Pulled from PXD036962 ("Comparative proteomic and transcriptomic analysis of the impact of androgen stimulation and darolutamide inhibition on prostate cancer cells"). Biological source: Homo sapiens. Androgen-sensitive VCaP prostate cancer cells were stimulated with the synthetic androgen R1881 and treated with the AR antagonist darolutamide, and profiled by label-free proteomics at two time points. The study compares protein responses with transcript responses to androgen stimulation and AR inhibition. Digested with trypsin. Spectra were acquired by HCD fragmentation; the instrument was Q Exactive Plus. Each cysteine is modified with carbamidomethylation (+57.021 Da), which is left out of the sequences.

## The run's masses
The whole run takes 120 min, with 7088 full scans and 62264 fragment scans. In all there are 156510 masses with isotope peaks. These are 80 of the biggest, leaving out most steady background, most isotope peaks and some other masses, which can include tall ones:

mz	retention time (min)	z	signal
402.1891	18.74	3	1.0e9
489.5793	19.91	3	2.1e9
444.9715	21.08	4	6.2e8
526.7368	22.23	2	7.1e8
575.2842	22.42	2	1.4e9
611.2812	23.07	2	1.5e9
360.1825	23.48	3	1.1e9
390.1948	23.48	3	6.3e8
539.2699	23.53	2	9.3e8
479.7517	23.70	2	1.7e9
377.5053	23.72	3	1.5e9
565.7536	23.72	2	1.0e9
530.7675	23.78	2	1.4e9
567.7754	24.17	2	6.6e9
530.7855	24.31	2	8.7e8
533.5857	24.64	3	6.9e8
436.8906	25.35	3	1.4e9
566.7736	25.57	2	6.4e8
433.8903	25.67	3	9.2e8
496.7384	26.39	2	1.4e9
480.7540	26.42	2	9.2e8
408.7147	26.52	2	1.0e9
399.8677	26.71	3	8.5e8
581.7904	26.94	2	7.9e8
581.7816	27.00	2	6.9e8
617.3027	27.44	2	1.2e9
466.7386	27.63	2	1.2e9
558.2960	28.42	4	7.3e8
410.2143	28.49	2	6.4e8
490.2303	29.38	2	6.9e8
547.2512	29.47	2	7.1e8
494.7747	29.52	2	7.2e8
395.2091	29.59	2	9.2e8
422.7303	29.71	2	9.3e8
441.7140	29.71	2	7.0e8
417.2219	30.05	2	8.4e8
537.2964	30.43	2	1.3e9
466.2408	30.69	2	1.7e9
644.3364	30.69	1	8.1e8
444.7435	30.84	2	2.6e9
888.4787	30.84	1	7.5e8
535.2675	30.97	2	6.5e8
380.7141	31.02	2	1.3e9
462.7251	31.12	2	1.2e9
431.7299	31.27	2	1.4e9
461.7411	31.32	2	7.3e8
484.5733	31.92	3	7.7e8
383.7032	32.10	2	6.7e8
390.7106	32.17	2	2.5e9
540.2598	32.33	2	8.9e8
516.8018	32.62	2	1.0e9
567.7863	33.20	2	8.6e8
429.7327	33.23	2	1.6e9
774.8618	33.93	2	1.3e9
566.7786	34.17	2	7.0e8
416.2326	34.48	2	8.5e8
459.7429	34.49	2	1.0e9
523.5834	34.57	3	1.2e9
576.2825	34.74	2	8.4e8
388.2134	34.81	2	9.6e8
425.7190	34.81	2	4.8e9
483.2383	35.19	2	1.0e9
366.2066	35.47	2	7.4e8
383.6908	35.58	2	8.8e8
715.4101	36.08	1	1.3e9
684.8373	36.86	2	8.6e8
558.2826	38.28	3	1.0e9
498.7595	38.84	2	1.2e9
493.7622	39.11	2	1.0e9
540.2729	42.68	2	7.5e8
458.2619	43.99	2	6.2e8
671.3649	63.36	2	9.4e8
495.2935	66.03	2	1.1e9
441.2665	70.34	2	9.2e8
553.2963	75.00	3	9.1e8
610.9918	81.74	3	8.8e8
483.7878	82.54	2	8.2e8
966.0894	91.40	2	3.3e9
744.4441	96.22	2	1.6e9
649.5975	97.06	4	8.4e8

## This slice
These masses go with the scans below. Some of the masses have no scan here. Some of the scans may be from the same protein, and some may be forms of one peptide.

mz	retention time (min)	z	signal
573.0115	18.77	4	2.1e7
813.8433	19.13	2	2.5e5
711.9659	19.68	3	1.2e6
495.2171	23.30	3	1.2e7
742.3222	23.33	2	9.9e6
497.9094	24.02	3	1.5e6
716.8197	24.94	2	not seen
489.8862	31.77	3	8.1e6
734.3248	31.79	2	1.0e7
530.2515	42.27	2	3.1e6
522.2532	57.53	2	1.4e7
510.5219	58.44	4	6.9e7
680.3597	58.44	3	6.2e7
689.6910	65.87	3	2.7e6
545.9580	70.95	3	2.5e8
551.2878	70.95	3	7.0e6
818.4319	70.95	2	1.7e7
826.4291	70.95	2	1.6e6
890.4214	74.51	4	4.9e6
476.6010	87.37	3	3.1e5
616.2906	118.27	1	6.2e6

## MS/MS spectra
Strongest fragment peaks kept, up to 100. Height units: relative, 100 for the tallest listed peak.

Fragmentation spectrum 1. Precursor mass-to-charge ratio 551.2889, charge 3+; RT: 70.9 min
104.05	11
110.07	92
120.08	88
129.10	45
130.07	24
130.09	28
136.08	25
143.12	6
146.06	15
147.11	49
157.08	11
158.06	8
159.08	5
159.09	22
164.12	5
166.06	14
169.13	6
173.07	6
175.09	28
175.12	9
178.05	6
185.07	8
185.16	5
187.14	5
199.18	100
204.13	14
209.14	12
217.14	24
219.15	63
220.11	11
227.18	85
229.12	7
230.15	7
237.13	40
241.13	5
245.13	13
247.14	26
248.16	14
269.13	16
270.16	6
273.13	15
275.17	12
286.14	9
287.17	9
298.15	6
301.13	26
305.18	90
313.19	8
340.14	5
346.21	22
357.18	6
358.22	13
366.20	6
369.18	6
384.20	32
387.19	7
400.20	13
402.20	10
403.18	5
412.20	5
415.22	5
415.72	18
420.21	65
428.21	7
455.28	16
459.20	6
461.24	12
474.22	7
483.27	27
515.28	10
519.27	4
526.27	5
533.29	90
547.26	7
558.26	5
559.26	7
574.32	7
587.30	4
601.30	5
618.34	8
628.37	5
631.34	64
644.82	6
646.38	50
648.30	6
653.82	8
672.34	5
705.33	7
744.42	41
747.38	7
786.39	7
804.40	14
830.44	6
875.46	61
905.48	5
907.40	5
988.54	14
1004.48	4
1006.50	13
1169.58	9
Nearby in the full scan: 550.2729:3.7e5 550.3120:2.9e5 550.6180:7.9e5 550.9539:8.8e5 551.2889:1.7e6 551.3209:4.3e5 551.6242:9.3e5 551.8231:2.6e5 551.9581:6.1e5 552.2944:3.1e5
What it could be:
- VFVHYTGW[Oxidation]LLDGTK | 90%
From: Peptidyl-prolyl cis-trans isomerase FKBP4 (FKBP4, Q02790)
Ion assignments: 110.07 immonium H; 120.08 immonium F; 129.10 y1-H2O; 130.09 y1-NH3; 136.08 immonium Y; 147.11 y1; 159.08 int. TG; 159.09 immonium W; 199.18 int. LL-CO; 209.14 int. VH-CO; 219.15 a2; 227.18 int. LL; 229.12 int. LD; 230.15 y2-H2O; 237.13 int. VH; 247.14 b2; 248.16 y2; 273.13 int. HY-CO; 286.14 int. LDG; 287.17 y3-H2O; 301.13 int. HY; 305.18 y3; 346.21 b3; 384.20 int. FVH; 387.19 int. LDGT; 400.20 int. VHY; 402.20 y4-H2O; 403.18 y4-NH3; 415.72 y7-H2O++; 420.21 y4; 455.28 a4; 459.20 int. HYTG; 483.27 b4; 515.28 y5-H2O; 533.29 y5; 547.26 int. FVHY; 628.37 y6-H2O; 644.82 y11-H2O++; 646.38 y6; 653.82 y11++; 747.38 b6; 786.39 b7-H2O; 804.40 b7; 830.44 y7-H2O; 905.48 y8; 1169.58 y10

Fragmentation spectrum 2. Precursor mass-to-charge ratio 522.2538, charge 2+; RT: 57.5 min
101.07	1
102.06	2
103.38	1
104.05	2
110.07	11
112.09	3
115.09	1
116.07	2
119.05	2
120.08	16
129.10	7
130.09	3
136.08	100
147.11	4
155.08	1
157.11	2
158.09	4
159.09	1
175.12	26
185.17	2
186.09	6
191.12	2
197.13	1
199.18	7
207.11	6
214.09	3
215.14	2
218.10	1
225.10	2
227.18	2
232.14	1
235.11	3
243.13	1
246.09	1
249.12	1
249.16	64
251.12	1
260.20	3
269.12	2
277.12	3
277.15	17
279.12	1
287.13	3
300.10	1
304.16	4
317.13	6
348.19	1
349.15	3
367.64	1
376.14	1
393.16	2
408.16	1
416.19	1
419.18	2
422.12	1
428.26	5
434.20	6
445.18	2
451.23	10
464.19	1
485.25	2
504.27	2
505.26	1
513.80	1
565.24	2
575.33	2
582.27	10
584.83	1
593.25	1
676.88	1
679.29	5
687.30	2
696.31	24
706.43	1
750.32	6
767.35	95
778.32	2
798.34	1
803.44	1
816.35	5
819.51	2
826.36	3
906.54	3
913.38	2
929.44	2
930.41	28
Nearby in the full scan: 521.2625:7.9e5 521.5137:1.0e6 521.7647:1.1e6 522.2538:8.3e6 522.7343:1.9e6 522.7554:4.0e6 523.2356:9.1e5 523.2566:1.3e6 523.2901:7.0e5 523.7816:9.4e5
What it could be:
- LYANMFER | 99%
From: Peptidyl-prolyl cis-trans isomerase FKBP4 (FKBP4, Q02790)
Ion assignments: 102.06 immonium E; 104.05 immonium M; 112.09 immonium R-NH3; 120.08 immonium F; 136.08 immonium Y; 157.11 y1-H2O; 158.09 y1-NH3; 175.12 y1; 186.09 int. AN; 207.11 int. YA-CO; 218.10 int. NM-CO; 235.11 int. YA; 246.09 int. NM; 249.16 a2; 251.12 int. MF-CO; 277.12 int. FE; 277.15 b2; 279.12 int. MF; 287.13 y2-NH3; 304.16 y2; 317.13 int. ANM; 348.19 b3; 349.15 int. YAN; 393.16 int. NMF; 408.16 int. MFE; 434.20 y3-NH3; 451.23 y3; 464.19 int. ANMF; 565.24 y4-NH3; 582.27 y4; 679.29 y5-NH3; 696.31 y5; 750.32 y6-NH3; 767.35 y6; 913.38 y7-NH3; 930.41 y7

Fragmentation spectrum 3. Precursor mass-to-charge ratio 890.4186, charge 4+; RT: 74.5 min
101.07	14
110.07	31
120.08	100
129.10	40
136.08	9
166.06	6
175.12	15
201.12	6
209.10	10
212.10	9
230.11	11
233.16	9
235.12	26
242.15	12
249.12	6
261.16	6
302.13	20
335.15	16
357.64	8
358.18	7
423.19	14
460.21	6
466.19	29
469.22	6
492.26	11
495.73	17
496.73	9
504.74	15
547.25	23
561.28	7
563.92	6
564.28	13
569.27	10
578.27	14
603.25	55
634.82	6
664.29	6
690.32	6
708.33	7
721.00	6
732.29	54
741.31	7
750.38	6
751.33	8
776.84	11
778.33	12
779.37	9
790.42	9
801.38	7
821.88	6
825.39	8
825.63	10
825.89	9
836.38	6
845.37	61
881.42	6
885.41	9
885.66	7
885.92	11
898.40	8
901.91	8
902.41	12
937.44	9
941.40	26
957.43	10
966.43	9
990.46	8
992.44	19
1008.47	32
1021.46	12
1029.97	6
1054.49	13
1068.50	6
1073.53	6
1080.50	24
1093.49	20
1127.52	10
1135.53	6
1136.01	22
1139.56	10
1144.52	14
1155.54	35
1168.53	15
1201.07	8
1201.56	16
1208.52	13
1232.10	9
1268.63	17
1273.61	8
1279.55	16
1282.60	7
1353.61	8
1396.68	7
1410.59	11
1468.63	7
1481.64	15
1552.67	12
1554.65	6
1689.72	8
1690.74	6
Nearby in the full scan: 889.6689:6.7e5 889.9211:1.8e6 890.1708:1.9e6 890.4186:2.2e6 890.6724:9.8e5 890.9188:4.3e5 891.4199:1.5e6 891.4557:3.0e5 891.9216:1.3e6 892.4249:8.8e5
What it could be: not identified

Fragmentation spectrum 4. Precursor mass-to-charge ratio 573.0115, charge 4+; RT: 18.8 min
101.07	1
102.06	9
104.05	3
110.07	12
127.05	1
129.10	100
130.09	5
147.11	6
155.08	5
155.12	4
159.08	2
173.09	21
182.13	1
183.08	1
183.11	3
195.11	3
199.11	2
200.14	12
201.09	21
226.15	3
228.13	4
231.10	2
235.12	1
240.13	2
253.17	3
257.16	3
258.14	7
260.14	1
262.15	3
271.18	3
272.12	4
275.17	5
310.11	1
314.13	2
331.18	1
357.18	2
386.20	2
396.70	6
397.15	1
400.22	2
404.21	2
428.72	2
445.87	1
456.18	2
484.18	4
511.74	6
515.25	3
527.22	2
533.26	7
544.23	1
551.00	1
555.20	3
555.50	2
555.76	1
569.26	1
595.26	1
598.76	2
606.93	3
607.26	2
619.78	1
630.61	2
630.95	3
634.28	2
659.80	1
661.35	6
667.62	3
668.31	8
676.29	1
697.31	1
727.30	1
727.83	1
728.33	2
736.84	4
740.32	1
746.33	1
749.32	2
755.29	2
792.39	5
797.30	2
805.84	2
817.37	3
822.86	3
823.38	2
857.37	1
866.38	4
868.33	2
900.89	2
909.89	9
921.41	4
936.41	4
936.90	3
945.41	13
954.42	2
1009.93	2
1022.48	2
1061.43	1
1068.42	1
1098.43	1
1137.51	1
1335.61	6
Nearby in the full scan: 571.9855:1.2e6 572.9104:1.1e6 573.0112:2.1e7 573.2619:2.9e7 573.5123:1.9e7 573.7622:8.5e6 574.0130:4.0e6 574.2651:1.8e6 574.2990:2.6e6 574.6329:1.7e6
What it could be:
- AKAEASSGDHPTDTEMKEEQK | 99%
From: Peptidyl-prolyl cis-trans isomerase FKBP4 (FKBP4, Q02790)
Ion assignments: 101.07 immonium Q; 102.06 immonium E; 104.05 immonium M; 110.07 immonium H; 129.10 y1-H2O; 130.09 y1-NH3; 147.11 y1; 159.08 int. AS; 173.09 int. AE-CO; 182.13 b2-H2O; 183.08 int. AE-H2O; 183.11 b2-NH3; 199.11 int. PT; 200.14 b2; 201.09 int. AE; 231.10 int. TE; 235.12 int. HP; 253.17 b3-H2O; 257.16 y2-H2O; 258.14 y2-NH3; 260.14 int. MK; 271.18 b3; 272.12 int. AEA; 275.17 y2; 310.11 int. GDH; 314.13 int. PTD; 331.18 y5++; 386.20 y3-H2O; 396.70 y6++; 397.15 int. SGDH; 400.22 b4; 404.21 y3; 445.87 y11+++; 511.74 y8++; 515.25 y4-H2O; 533.26 y4; 569.26 y9++; 606.93 y16+++; 619.78 y10++; 630.61 y17+++; 630.95 y17+++ M+1; 634.28 b13++; 659.80 y11-NH3++; 661.35 y5; 668.31 y11++; 676.29 b14-NH3++; 697.31 y19+++; 727.83 y12-H2O++; 728.33 y12-NH3++; 736.84 y12++; 740.32 b15-H2O++; 749.32 b15++; 792.39 y6; 805.84 b16-H2O++; 817.37 b9; 822.86 y14++; 857.37 y15-H2O++; 866.38 y15++; 900.89 y16-H2O++; 909.89 y16++; 936.41 b10-H2O; 936.90 y17-NH3++; 945.41 y17++; 954.42 b10; 1009.93 y18++; 1022.48 y8; 1137.51 y9; 1335.61 y11

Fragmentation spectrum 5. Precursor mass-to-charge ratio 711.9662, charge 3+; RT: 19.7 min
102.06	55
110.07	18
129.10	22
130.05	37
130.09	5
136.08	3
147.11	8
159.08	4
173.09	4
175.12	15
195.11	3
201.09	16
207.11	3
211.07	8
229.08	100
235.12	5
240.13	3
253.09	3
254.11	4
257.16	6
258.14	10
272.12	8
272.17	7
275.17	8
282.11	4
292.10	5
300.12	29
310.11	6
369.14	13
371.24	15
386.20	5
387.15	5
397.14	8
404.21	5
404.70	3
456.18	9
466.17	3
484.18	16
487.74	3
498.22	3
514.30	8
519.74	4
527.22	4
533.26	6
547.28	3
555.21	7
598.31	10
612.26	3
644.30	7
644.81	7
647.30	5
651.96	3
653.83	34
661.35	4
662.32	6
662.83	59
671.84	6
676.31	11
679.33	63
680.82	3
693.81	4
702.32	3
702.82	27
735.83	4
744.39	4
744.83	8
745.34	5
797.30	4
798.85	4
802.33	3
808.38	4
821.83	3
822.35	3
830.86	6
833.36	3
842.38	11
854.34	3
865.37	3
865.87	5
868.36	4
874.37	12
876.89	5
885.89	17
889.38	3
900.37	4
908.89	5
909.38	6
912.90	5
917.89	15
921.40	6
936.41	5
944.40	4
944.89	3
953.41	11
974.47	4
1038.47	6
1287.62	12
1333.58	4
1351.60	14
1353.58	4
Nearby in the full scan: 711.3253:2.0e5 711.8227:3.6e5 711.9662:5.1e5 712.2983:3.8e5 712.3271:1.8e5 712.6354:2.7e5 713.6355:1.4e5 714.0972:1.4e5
Against scan 4, this peptide measures about 155.14 Da lighter. Shared peaks include scan 4's y1, y2, y3, y4 and y5.
What it could be:
- [Formyl]-AEASSGDHPTDTEM[Oxidation]KEEQK | 80%
From: Peptidyl-prolyl cis-trans isomerase FKBP4 (FKBP4, Q02790), if the peptide is right
Ion assignments: 102.06 immonium E; 110.07 immonium H; 129.10 y1-H2O; 130.09 y1-NH3; 147.11 y1; 201.09 a2; 211.07 b2-H2O; 229.08 b2; 257.16 y2-H2O; 258.14 y2-NH3; 272.12 a3; 275.17 y2; 282.11 b3-H2O; 300.12 b3; 310.11 int. GDH; 369.14 b4-H2O; 386.20 y3-H2O; 387.15 b4; 397.14 int. SGDH; 404.21 y3; 404.70 y6++; 487.74 y8-CH4SO++; 519.74 y8++; 533.26 y4; 612.26 y16+++; 644.30 y11-CH4SO++; 661.35 y5; 676.31 y11++; 735.83 y12-H2O++; 744.39 y6-CH4SO; 744.83 y12++; 808.38 y6; 822.35 y14-NH3++; 830.86 y14++; 842.38 y15-CH4SO++; 865.37 y15-H2O++; 865.87 y15-NH3++; 874.37 y15++; 885.89 y16-CH4SO++; 908.89 y16-H2O++; 909.38 y16-NH3++; 917.89 y16++; 944.40 y17-H2O++; 944.89 y17-NH3++; 953.41 y17++; 974.47 y8-CH4SO; 1038.47 y8; 1333.58 y11-H2O; 1351.60 y11

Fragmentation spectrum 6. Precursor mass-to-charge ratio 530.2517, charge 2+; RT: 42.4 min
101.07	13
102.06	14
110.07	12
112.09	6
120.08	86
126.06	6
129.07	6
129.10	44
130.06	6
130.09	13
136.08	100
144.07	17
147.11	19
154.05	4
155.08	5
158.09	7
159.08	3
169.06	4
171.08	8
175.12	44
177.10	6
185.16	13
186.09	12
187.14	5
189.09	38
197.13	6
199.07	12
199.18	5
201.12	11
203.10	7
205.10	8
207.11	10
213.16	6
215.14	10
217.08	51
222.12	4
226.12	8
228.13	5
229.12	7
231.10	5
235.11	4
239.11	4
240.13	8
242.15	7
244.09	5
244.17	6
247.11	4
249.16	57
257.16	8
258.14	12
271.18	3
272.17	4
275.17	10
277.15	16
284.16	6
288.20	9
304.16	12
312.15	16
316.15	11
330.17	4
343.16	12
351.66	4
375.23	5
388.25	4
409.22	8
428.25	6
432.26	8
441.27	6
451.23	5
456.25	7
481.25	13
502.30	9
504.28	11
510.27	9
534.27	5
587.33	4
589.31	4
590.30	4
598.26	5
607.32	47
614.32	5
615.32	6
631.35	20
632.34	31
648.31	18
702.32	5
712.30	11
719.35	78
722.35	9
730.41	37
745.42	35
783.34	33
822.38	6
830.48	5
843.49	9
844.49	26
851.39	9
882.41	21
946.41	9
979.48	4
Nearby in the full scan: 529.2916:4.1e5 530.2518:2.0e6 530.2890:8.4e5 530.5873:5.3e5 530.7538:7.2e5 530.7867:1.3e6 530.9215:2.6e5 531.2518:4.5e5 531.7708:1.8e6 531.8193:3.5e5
Compared with scan 2, the neutral mass is about 16.00 Da heavier. Recurring here: that scan's b2, y1, y2 and y3. Shifted by that mass: that scan's y4 to 598.26, y5 to 712.30, y6 to 783.34, y7 to 946.41.
What it could be:
- LYANM[Oxidation]FER | 99%
From: Peptidyl-prolyl cis-trans isomerase FKBP4 (FKBP4, Q02790)
Ion assignments: 102.06 immonium E; 112.09 immonium R-NH3; 120.08 immonium F; 136.08 immonium Y; 158.09 y1-NH3; 175.12 y1; 249.16 a2; 277.15 b2; 304.16 y2; 451.23 y3; 534.27 y4-CH4SO; 598.26 y4; 648.31 y5-CH4SO; 712.30 y5; 719.35 y6-CH4SO; 783.34 y6; 882.41 y7-CH4SO; 946.41 y7

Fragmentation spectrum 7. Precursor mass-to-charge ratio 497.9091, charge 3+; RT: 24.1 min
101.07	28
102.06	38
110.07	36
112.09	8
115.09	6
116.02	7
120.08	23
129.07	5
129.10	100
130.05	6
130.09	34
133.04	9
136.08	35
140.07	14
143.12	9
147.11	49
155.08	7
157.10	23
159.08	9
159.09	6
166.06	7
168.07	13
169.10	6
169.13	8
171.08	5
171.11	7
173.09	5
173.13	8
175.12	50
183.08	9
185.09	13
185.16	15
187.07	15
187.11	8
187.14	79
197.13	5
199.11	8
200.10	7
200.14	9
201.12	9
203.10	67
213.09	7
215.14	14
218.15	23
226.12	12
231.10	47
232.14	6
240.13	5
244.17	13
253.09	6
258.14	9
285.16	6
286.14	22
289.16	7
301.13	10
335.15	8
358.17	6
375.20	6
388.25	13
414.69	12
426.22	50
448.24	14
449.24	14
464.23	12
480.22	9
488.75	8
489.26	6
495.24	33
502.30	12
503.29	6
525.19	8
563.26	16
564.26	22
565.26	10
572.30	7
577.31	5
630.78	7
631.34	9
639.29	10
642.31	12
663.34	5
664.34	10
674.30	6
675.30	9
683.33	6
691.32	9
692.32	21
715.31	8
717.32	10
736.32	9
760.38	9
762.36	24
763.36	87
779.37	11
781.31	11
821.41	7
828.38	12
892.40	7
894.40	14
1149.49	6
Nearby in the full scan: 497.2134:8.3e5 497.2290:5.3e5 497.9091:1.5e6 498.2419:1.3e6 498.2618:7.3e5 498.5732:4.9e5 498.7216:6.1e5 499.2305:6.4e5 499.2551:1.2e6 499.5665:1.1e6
What it could be:
- TLKNDCEENGLAK | 99%
From: 17S U2 SnRNP complex component HTATSF1 (HTATSF1, O43719)
Ion assignments: 102.06 immonium E; 129.10 y1-H2O; 130.09 y1-NH3; 133.04 immonium C(cam); 147.11 y1; 187.14 a2; 197.13 b2-H2O; 200.14 y2-H2O; 201.12 y2-NH3; 215.14 b2; 218.15 y2; 388.25 y4; 464.23 y12+++; 502.30 y5; 572.30 b5; 630.78 y11-NH3++; 631.34 y6; 639.29 y11++; 715.31 b6-NH3; 760.38 y7; 1149.49 y10

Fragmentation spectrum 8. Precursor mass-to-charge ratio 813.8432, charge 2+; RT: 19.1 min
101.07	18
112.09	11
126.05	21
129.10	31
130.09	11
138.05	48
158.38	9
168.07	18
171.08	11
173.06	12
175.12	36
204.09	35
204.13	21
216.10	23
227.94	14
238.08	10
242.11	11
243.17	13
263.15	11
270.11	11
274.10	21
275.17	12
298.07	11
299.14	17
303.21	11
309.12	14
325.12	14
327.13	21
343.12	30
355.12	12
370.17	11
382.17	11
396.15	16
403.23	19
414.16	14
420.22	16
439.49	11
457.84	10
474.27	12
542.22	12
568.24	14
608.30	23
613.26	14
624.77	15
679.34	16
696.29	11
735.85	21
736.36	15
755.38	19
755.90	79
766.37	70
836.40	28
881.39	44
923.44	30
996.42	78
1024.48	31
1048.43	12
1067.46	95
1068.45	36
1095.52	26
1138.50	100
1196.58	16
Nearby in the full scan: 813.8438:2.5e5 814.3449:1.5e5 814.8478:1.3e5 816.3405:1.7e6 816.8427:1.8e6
What it could be:
- GDTSQAADDSASTTGSR | 99%
From: Zinc finger and BTB domain-containing protein 1 (ZBTB1, Q9Y2K1)
Ion assignments: 101.07 immonium Q; 112.09 immonium R-NH3; 173.06 b2; 175.12 y1; 274.10 b3; 343.12 b4-H2O; 420.22 y4; 542.22 b6-H2O; 608.30 y6; 613.26 b7-H2O; 624.77 y13-H2O++; 679.34 y7; 766.37 y8; 881.39 y9; 996.42 y10; 1067.46 y11; 1138.50 y12
Likely also present: EGTGSTATSSSSTAGAAGK, 2+, precursor 814.37. Ions: 204.13 y2; 275.17 y3; 403.23 y5; 474.27 y6; 836.40 y10; 923.44 y11; 1196.58 y14

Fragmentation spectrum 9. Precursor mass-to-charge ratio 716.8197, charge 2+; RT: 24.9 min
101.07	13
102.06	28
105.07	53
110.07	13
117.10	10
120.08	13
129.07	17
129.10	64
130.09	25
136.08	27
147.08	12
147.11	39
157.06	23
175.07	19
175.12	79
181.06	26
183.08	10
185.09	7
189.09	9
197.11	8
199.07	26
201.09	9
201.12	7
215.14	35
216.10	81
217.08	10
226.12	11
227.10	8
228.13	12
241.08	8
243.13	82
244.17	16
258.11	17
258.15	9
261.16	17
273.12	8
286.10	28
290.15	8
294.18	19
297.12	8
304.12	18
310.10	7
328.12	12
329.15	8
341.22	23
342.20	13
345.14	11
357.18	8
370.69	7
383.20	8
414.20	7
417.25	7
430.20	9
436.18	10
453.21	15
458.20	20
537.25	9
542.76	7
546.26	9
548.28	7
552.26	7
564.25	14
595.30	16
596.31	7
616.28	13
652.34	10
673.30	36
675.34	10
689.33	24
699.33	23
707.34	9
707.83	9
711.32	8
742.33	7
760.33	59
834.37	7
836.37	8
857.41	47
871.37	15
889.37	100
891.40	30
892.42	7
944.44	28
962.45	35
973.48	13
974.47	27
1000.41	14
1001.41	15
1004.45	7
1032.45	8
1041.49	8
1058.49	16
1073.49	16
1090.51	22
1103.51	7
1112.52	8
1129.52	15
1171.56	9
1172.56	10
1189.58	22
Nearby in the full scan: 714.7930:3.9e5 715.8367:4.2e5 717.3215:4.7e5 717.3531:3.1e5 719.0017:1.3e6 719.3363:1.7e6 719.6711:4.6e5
What it could be:
- SSEANSPAHEEFK | 99%
From: Intraflagellar transport protein 172 homolog (IFT172, Q9UG01)
Ion assignments: 102.06 immonium E; 110.07 immonium H; 120.08 immonium F; 129.10 y1-H2O; 130.09 y1-NH3; 147.08 a2; 147.11 y1; 157.06 b2-H2O; 175.07 b2; 273.12 int. ANS; 286.10 b3-H2O; 294.18 y2; 304.12 b3; 552.26 y4; 673.30 y12++; 689.33 y5; 707.83 precursor-H2O++; 857.41 y7; 944.44 y8; 1058.49 y9; 1112.52 y10-NH3; 1129.52 y10

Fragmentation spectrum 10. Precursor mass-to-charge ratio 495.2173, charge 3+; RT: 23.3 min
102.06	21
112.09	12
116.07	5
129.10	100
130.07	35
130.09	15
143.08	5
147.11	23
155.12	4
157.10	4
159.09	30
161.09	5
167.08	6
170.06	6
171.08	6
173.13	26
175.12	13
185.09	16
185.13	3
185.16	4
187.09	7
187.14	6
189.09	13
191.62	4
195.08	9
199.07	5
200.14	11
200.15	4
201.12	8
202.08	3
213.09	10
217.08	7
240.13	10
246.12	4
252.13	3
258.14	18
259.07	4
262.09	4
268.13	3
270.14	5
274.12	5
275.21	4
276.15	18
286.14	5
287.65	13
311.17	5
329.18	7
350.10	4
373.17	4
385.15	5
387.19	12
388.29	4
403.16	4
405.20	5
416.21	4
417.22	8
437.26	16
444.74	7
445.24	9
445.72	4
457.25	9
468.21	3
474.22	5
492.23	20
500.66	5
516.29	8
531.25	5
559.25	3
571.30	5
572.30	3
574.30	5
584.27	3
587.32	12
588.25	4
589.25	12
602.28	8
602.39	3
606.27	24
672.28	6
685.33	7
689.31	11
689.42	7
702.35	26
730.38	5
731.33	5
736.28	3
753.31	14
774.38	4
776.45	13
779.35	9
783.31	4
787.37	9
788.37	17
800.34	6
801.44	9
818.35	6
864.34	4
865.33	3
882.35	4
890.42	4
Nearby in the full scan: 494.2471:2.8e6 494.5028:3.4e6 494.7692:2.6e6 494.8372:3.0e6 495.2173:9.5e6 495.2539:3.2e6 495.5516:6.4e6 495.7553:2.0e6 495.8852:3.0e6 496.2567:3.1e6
What it could be:
- AKESWEM[Oxidation]NSEEK | 99%
From: Peptidyl-prolyl cis-trans isomerase FKBP4 (FKBP4, Q02790)
Ion assignments: 102.06 immonium E; 129.10 y1-H2O; 130.09 y1-NH3; 147.11 y1; 159.09 immonium W; 200.14 b2; 258.14 y2-H2O; 276.15 y2; 311.17 b3-H2O; 329.18 b3; 385.15 int. ESW-H2O; 387.19 y3-H2O; 403.16 int. ESW; 405.20 y3; 416.21 b4; 474.22 y4-H2O; 492.23 y4; 531.25 int. KESW; 589.25 y5-NH3; 606.27 y5; 689.31 y6-CH4SO; 731.33 b6; 736.28 y6-NH3; 753.31 y6; 818.35 y7-CH4SO; 864.34 y7-H2O; 865.33 y7-NH3; 882.35 y7
Likely also present: STVDAVQGGR, 2+, precursor 495.25. Ions: 175.12 y1; 189.09 b2; 417.22 y4; 516.29 y5; 587.32 y6; 702.35 y7

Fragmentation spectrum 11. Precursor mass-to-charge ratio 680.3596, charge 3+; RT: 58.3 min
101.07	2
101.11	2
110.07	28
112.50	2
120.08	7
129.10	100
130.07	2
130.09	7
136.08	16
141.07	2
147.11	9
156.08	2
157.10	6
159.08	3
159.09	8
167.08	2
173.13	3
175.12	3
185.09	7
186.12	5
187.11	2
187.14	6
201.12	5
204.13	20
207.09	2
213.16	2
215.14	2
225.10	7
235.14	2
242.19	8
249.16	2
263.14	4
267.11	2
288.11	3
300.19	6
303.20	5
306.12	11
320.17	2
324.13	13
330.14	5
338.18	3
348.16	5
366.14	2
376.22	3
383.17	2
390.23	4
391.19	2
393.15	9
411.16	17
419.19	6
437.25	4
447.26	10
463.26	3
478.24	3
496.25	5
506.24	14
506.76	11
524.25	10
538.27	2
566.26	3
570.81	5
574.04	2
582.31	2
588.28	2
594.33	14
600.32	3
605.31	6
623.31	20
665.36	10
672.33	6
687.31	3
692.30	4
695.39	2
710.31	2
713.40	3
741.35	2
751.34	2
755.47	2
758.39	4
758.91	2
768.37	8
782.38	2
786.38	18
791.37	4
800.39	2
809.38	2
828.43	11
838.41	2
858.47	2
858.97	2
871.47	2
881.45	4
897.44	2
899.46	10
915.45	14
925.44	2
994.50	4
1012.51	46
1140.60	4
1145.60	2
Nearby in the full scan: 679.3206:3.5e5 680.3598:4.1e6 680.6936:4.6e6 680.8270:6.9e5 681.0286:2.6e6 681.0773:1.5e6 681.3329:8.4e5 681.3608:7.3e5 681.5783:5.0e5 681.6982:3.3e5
What it could be:
- GEHSIVYLKPSYAFGSVGK | 99%
From: Peptidyl-prolyl cis-trans isomerase FKBP4 (FKBP4, Q02790)
Ion assignments: 101.11 immonium K; 110.07 immonium H; 120.08 immonium F; 129.10 y1-H2O; 130.09 y1-NH3; 136.08 immonium Y; 147.11 y1; 157.10 int. VG; 159.08 a2; 167.08 int. PS-H2O; 173.13 int. SI-CO; 185.09 int. PS; 186.12 y2-H2O; 187.11 y2-NH3; 201.12 int. SI; 204.13 y2; 207.09 int. HS-H2O; 213.16 int. IV; 225.10 int. HS; 235.14 int. VY-CO; 242.19 int. LK; 263.14 int. VY; 267.11 int. EH; 300.19 int. SIV; 303.20 y3; 306.12 b3-H2O; 324.13 b3; 330.14 int. PSY-H2O; 338.18 int. HSI; 348.16 int. PSY; 376.22 int. IVY; 383.17 a4; 390.23 y4; 391.19 int. FGSV; 393.15 b4-H2O; 411.16 b4; 419.19 int. PSYA; 437.25 int. HSIV; 447.26 y5; 463.26 int. SIVY; 496.25 a5; 506.24 b5-H2O; 506.76 y10++; 524.25 b5; 566.26 int. PSYAF; 570.81 y11++; 594.33 y6; 605.31 b6-H2O; 623.31 b6; 665.36 y7; 758.39 a7; 768.37 b7-H2O; 786.38 b7; 828.43 y8; 858.47 y16++; 858.97 y16++ M+1; 871.47 a8; 881.45 b8-H2O; 897.44 y9-H2O; 899.46 b8; 915.45 y9; 994.50 y10-H2O; 1012.51 y10; 1140.60 y11

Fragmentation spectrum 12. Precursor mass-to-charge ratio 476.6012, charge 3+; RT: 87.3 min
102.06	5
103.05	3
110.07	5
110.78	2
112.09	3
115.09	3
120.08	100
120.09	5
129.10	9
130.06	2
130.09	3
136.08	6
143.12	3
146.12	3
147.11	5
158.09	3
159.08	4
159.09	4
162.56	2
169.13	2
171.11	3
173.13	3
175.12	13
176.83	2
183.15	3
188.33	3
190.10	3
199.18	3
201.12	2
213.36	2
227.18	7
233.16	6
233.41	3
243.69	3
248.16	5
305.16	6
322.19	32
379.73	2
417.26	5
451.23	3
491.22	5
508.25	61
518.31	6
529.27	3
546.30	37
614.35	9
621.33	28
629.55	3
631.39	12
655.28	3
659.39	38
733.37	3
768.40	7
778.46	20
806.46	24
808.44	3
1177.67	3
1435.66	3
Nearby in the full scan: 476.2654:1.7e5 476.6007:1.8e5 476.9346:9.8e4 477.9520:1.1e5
What it could be:
- RFLELFLGEFR picked at isotope +1 | 99%
From: Protein phosphatase 1E (PPM1E, Q8WY54)
Ion assignments: 102.06 immonium E; 112.09 immonium R-NH3; 120.08 immonium F; 143.12 int. LG-CO; 158.09 y1-NH3; 171.11 int. LG; 175.12 y1; 305.16 y2-NH3; 322.19 y2; 417.26 b3; 451.23 y3; 491.22 y4-NH3; 508.25 y4; 518.31 a4; 529.27 b4-NH3; 546.30 b4; 621.33 y5; 631.39 a5; 659.39 b5; 768.40 y6; 778.46 a6; 806.46 b6

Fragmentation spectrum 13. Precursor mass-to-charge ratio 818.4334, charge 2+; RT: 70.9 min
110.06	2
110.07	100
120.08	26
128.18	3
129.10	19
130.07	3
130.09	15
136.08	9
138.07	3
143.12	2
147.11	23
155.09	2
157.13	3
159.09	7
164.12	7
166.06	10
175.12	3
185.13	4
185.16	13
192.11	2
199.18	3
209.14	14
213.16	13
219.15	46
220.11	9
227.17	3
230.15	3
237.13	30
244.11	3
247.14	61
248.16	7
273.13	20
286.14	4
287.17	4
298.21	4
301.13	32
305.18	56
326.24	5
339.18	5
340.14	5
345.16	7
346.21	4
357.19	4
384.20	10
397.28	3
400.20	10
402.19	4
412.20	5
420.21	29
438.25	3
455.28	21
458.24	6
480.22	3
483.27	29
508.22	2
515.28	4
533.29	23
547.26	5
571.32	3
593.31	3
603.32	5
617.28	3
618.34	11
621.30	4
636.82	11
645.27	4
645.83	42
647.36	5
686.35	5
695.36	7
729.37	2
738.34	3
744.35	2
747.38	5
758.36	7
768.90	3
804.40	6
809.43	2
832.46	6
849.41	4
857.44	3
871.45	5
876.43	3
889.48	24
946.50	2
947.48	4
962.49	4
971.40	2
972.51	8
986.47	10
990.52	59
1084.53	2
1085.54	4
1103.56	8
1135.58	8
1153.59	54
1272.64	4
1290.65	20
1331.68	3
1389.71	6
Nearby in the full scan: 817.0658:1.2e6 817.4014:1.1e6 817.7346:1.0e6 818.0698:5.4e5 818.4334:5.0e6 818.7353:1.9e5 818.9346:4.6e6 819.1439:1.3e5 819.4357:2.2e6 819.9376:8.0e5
Relative to scan 1, this peptide measures about 15.99 Da lighter. The peaks in common include scan 1's b4, b6, b7, y1, y2, y3, y4 and y5. Moved by the same mass, divided by the ion's charge: that scan's y8 to 889.48, y10 to 1153.59, y11++ to 645.83.
What it could be:
- VFVHYTGWLLDGTK | 99%
From: Peptidyl-prolyl cis-trans isomerase FKBP4 (FKBP4, Q02790)
Ion assignments: 110.07 immonium H; 120.08 immonium F; 129.10 y1-H2O; 130.09 y1-NH3; 136.08 immonium Y; 147.11 y1; 159.09 immonium W; 199.18 int. LL-CO; 209.14 int. VH-CO; 219.15 a2; 227.17 int. LL; 230.15 y2-H2O; 237.13 int. VH; 244.11 int. GW; 247.14 b2; 248.16 y2; 273.13 int. HY-CO; 286.14 int. LDG; 287.17 y3-H2O; 301.13 int. HY; 305.18 y3; 345.16 int. TGW; 346.21 b3; 357.19 int. GWL; 384.20 int. FVH; 400.20 int. VHY; 420.21 y4; 455.28 a4; 458.24 int. TGWL; 483.27 b4; 508.22 int. YTGW; 515.28 y5-H2O; 533.29 y5; 547.26 int. FVHY; 636.82 y11-H2O++; 645.83 y11++; 686.35 y12-H2O++; 695.36 y12++; 729.37 b6-H2O; 747.38 b6; 768.90 y13++; 804.40 b7; 809.43 precursor-H2O++; 832.46 y7; 889.48 y8; 972.51 y9-H2O; 990.52 y9; 1103.56 b9; 1135.58 y10-H2O; 1153.59 y10; 1272.64 y11-H2O; 1290.65 y11; 1331.68 b11; 1389.71 y12

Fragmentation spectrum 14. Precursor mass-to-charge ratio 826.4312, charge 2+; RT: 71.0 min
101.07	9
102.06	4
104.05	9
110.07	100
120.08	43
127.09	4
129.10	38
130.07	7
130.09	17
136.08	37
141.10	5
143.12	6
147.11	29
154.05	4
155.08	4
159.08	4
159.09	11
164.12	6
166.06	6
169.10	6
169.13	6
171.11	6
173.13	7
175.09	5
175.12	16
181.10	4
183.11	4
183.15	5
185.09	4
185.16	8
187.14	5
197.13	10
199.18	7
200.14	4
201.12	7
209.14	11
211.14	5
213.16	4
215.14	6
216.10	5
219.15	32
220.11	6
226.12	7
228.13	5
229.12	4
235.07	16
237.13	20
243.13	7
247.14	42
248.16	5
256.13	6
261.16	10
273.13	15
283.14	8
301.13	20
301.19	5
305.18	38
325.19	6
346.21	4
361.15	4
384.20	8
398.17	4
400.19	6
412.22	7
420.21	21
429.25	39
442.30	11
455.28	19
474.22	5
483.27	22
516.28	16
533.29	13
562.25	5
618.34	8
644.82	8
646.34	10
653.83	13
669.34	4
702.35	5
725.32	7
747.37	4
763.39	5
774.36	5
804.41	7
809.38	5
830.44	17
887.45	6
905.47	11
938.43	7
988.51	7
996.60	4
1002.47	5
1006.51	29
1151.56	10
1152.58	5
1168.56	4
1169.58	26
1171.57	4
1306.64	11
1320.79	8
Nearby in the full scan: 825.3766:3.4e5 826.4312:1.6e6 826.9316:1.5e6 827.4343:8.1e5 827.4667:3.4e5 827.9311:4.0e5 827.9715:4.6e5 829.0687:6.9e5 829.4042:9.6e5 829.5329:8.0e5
The same neutral mass as scan 1, at another charge and at about the same time. The peaks in common include scan 1's y1, y2, y3, y4, y5, y8, y10 and y11++.
What it could be:
- VFVHYTGW[Oxidation]LLDGTK | 75%
From: Peptidyl-prolyl cis-trans isomerase FKBP4 (FKBP4, Q02790), if the peptide is right
Ion assignments: 110.07 immonium H; 120.08 immonium F; 129.10 y1-H2O; 130.09 y1-NH3; 136.08 immonium Y; 147.11 y1; 159.08 int. TG; 159.09 immonium W; 201.12 int. LD-CO; 209.14 int. VH-CO; 219.15 a2; 229.12 int. LD; 237.13 int. VH; 247.14 b2; 248.16 y2; 273.13 int. HY-CO; 301.13 int. HY; 305.18 y3; 346.21 b3; 361.15 int. TGW[Oxidation]; 384.20 int. FVH; 420.21 y4; 455.28 a4; 483.27 b4; 533.29 y5; 618.34 a5; 644.82 y11-H2O++; 646.34 b5; 653.83 y11++; 804.41 b7; 830.44 y7-H2O; 887.45 y8-H2O; 905.47 y8; 988.51 y9-H2O; 1006.51 y9; 1151.56 y10-H2O; 1169.58 y10; 1306.64 y11

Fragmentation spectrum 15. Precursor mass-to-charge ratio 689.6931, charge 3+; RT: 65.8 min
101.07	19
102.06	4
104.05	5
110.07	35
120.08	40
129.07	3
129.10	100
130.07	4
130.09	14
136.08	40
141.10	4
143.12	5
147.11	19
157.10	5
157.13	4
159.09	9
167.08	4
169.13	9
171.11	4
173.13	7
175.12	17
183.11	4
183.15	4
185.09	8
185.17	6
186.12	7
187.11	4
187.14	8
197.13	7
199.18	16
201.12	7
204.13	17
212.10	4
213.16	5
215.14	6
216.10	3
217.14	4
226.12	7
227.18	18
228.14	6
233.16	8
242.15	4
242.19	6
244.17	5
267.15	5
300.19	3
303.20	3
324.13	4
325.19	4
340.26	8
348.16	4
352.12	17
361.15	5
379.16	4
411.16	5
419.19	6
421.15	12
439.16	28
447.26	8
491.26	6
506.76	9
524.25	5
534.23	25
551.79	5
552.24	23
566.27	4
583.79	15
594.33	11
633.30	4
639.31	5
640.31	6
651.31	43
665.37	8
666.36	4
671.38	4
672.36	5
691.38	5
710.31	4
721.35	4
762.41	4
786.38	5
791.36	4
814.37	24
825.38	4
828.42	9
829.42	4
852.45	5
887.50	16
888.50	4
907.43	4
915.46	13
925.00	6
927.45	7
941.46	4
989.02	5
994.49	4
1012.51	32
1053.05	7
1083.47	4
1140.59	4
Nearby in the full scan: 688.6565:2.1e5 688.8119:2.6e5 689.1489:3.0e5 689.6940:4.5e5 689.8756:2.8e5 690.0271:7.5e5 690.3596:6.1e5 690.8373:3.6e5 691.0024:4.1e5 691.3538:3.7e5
Compared with scan 11, this peptide measures about 28.00 Da heavier. Recurring here: that scan's y3, y5, y6, y7, y8, y9, y10 and y10++. Shifted by that mass: scan 11's b3 to 352.12, b4 to 439.16, b5 to 552.24, b6 to 651.31, b7 to 814.37.
What it could be:
- [Formyl]-GEHSIVYLKPSYAFGSVGK | 90%
From: Peptidyl-prolyl cis-trans isomerase FKBP4 (FKBP4, Q02790)
Ion assignments: 102.06 immonium E; 110.07 immonium H; 120.08 immonium F; 129.10 y1-H2O; 130.09 y1-NH3; 136.08 immonium Y; 147.11 y1; 157.10 int. VG; 167.08 int. PS-H2O; 173.13 int. SI-CO; 183.11 int. SI-H2O; 185.09 int. PS; 185.17 int. IV-CO; 186.12 y2-H2O; 187.11 y2-NH3; 201.12 int. SI; 204.13 y2; 213.16 int. IV; 242.19 int. LK; 300.19 int. SIV; 303.20 y3; 324.13 a3; 348.16 int. PSY; 352.12 b3; 411.16 a4; 419.19 int. PSYA; 421.15 b4-H2O; 439.16 b4; 447.26 y5; 506.76 y10++; 524.25 a5; 534.23 b5-H2O; 552.24 b5; 594.33 y6; 633.30 b6-H2O; 651.31 b6; 665.37 y7; 786.38 a7; 814.37 b7; 828.42 y8; 915.46 y9; 927.45 b8; 1012.51 y10

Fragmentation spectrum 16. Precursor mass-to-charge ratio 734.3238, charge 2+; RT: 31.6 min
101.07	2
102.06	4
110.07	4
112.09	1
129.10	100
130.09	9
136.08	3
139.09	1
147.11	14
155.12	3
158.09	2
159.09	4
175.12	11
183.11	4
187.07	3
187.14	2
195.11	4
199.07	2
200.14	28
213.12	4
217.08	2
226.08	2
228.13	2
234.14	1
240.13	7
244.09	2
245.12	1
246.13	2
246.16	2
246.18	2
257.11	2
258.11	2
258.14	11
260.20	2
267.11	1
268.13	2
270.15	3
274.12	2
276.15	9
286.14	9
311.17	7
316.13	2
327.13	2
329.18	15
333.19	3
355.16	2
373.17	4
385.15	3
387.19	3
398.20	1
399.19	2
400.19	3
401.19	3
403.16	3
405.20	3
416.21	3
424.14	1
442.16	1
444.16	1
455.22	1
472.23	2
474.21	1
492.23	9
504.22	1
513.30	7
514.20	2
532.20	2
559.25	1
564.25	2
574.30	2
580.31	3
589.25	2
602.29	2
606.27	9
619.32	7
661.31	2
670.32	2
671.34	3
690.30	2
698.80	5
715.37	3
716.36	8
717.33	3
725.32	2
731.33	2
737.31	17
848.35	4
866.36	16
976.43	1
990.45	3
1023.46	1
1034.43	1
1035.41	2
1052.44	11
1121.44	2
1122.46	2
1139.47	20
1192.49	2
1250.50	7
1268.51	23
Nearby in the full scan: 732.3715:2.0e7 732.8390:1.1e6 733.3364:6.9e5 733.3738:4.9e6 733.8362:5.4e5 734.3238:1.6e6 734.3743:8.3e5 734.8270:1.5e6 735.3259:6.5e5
Against scan 10, this peptide measures about 16.00 Da lighter. Shared peaks include scan 10's b3, b4, b6, y1, y2, y3, y4 and y5. Moved by the same mass: scan 10's y6 to 737.31, y7 to 866.36.
What it could be:
- AKESWEMNSEEK | 99%
From: Peptidyl-prolyl cis-trans isomerase FKBP4 (FKBP4, Q02790)
Ion assignments: 102.06 immonium E; 129.10 y1-H2O; 130.09 y1-NH3; 147.11 y1; 159.09 immonium W; 183.11 b2-NH3; 199.07 int. ES-H2O; 200.14 b2; 217.08 int. ES; 246.13 int. SW-CO; 258.14 y2-H2O; 274.12 int. SW; 276.15 y2; 311.17 b3-H2O; 316.13 int. WE; 329.18 b3; 385.15 int. ESW-H2O; 387.19 y3-H2O; 398.20 b4-H2O; 399.19 b4-NH3; 403.16 int. ESW; 405.20 y3; 416.21 b4; 492.23 y4; 532.20 int. ESWE; 574.30 a5; 589.25 y5-NH3; 602.29 b5; 606.27 y5; 698.80 y11++; 725.32 precursor-H2O++; 731.33 b6; 737.31 y6; 848.35 y7-H2O; 866.36 y7; 976.43 b8; 1034.43 y8-H2O; 1035.41 y8-NH3; 1052.44 y8; 1139.47 y9; 1192.49 b10; 1250.50 y10-H2O; 1268.51 y10

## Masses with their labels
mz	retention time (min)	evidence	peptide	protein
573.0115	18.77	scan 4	AKAEASSGDHPTDTEMKEEQK	FKBP4
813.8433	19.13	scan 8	GDTSQAADDSASTTGSR	ZBTB1
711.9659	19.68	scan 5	[Formyl]-AEASSGDHPTDTEM[Oxidation]KEEQK (uncertain)	FKBP4, if the peptide is right
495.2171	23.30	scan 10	AKESWEM[Oxidation]NSEEK	FKBP4
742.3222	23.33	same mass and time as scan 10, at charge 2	AKESWEM[Oxidation]NSEEK	FKBP4
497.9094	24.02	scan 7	TLKNDCEENGLAK	HTATSF1
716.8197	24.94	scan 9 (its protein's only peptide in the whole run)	SSEANSPAHEEFK	IFT172 (rests on one peptide)
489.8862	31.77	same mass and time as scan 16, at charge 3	AKESWEMNSEEK	FKBP4
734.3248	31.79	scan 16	AKESWEMNSEEK	FKBP4
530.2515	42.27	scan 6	LYANM[Oxidation]FER	FKBP4
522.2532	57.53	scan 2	LYANMFER	FKBP4
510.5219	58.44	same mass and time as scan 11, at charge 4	GEHSIVYLKPSYAFGSVGK	FKBP4
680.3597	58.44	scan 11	GEHSIVYLKPSYAFGSVGK	FKBP4
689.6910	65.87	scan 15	[Formyl]-GEHSIVYLKPSYAFGSVGK	FKBP4
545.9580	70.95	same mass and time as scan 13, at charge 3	VFVHYTGWLLDGTK	FKBP4
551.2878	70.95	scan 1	VFVHYTGW[Oxidation]LLDGTK	FKBP4
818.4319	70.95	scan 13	VFVHYTGWLLDGTK	FKBP4
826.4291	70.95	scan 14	VFVHYTGW[Oxidation]LLDGTK (uncertain)	FKBP4, if the peptide is right
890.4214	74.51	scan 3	unknown	-
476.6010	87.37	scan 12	RFLELFLGEFR picked at isotope +1	PPM1E
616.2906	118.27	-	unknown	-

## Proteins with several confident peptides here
- Scans 1, 2, 4, 6, 10, 11, 13, 15 and 16: 5 peptides of Peptidyl-prolyl cis-trans isomerase FKBP4 (FKBP4, Q02790). These scans cover residues 53-66, 214-232, 255-266, 410-417 and 425-445 of its 459 residues. Scans 5 and 14 may belong here too.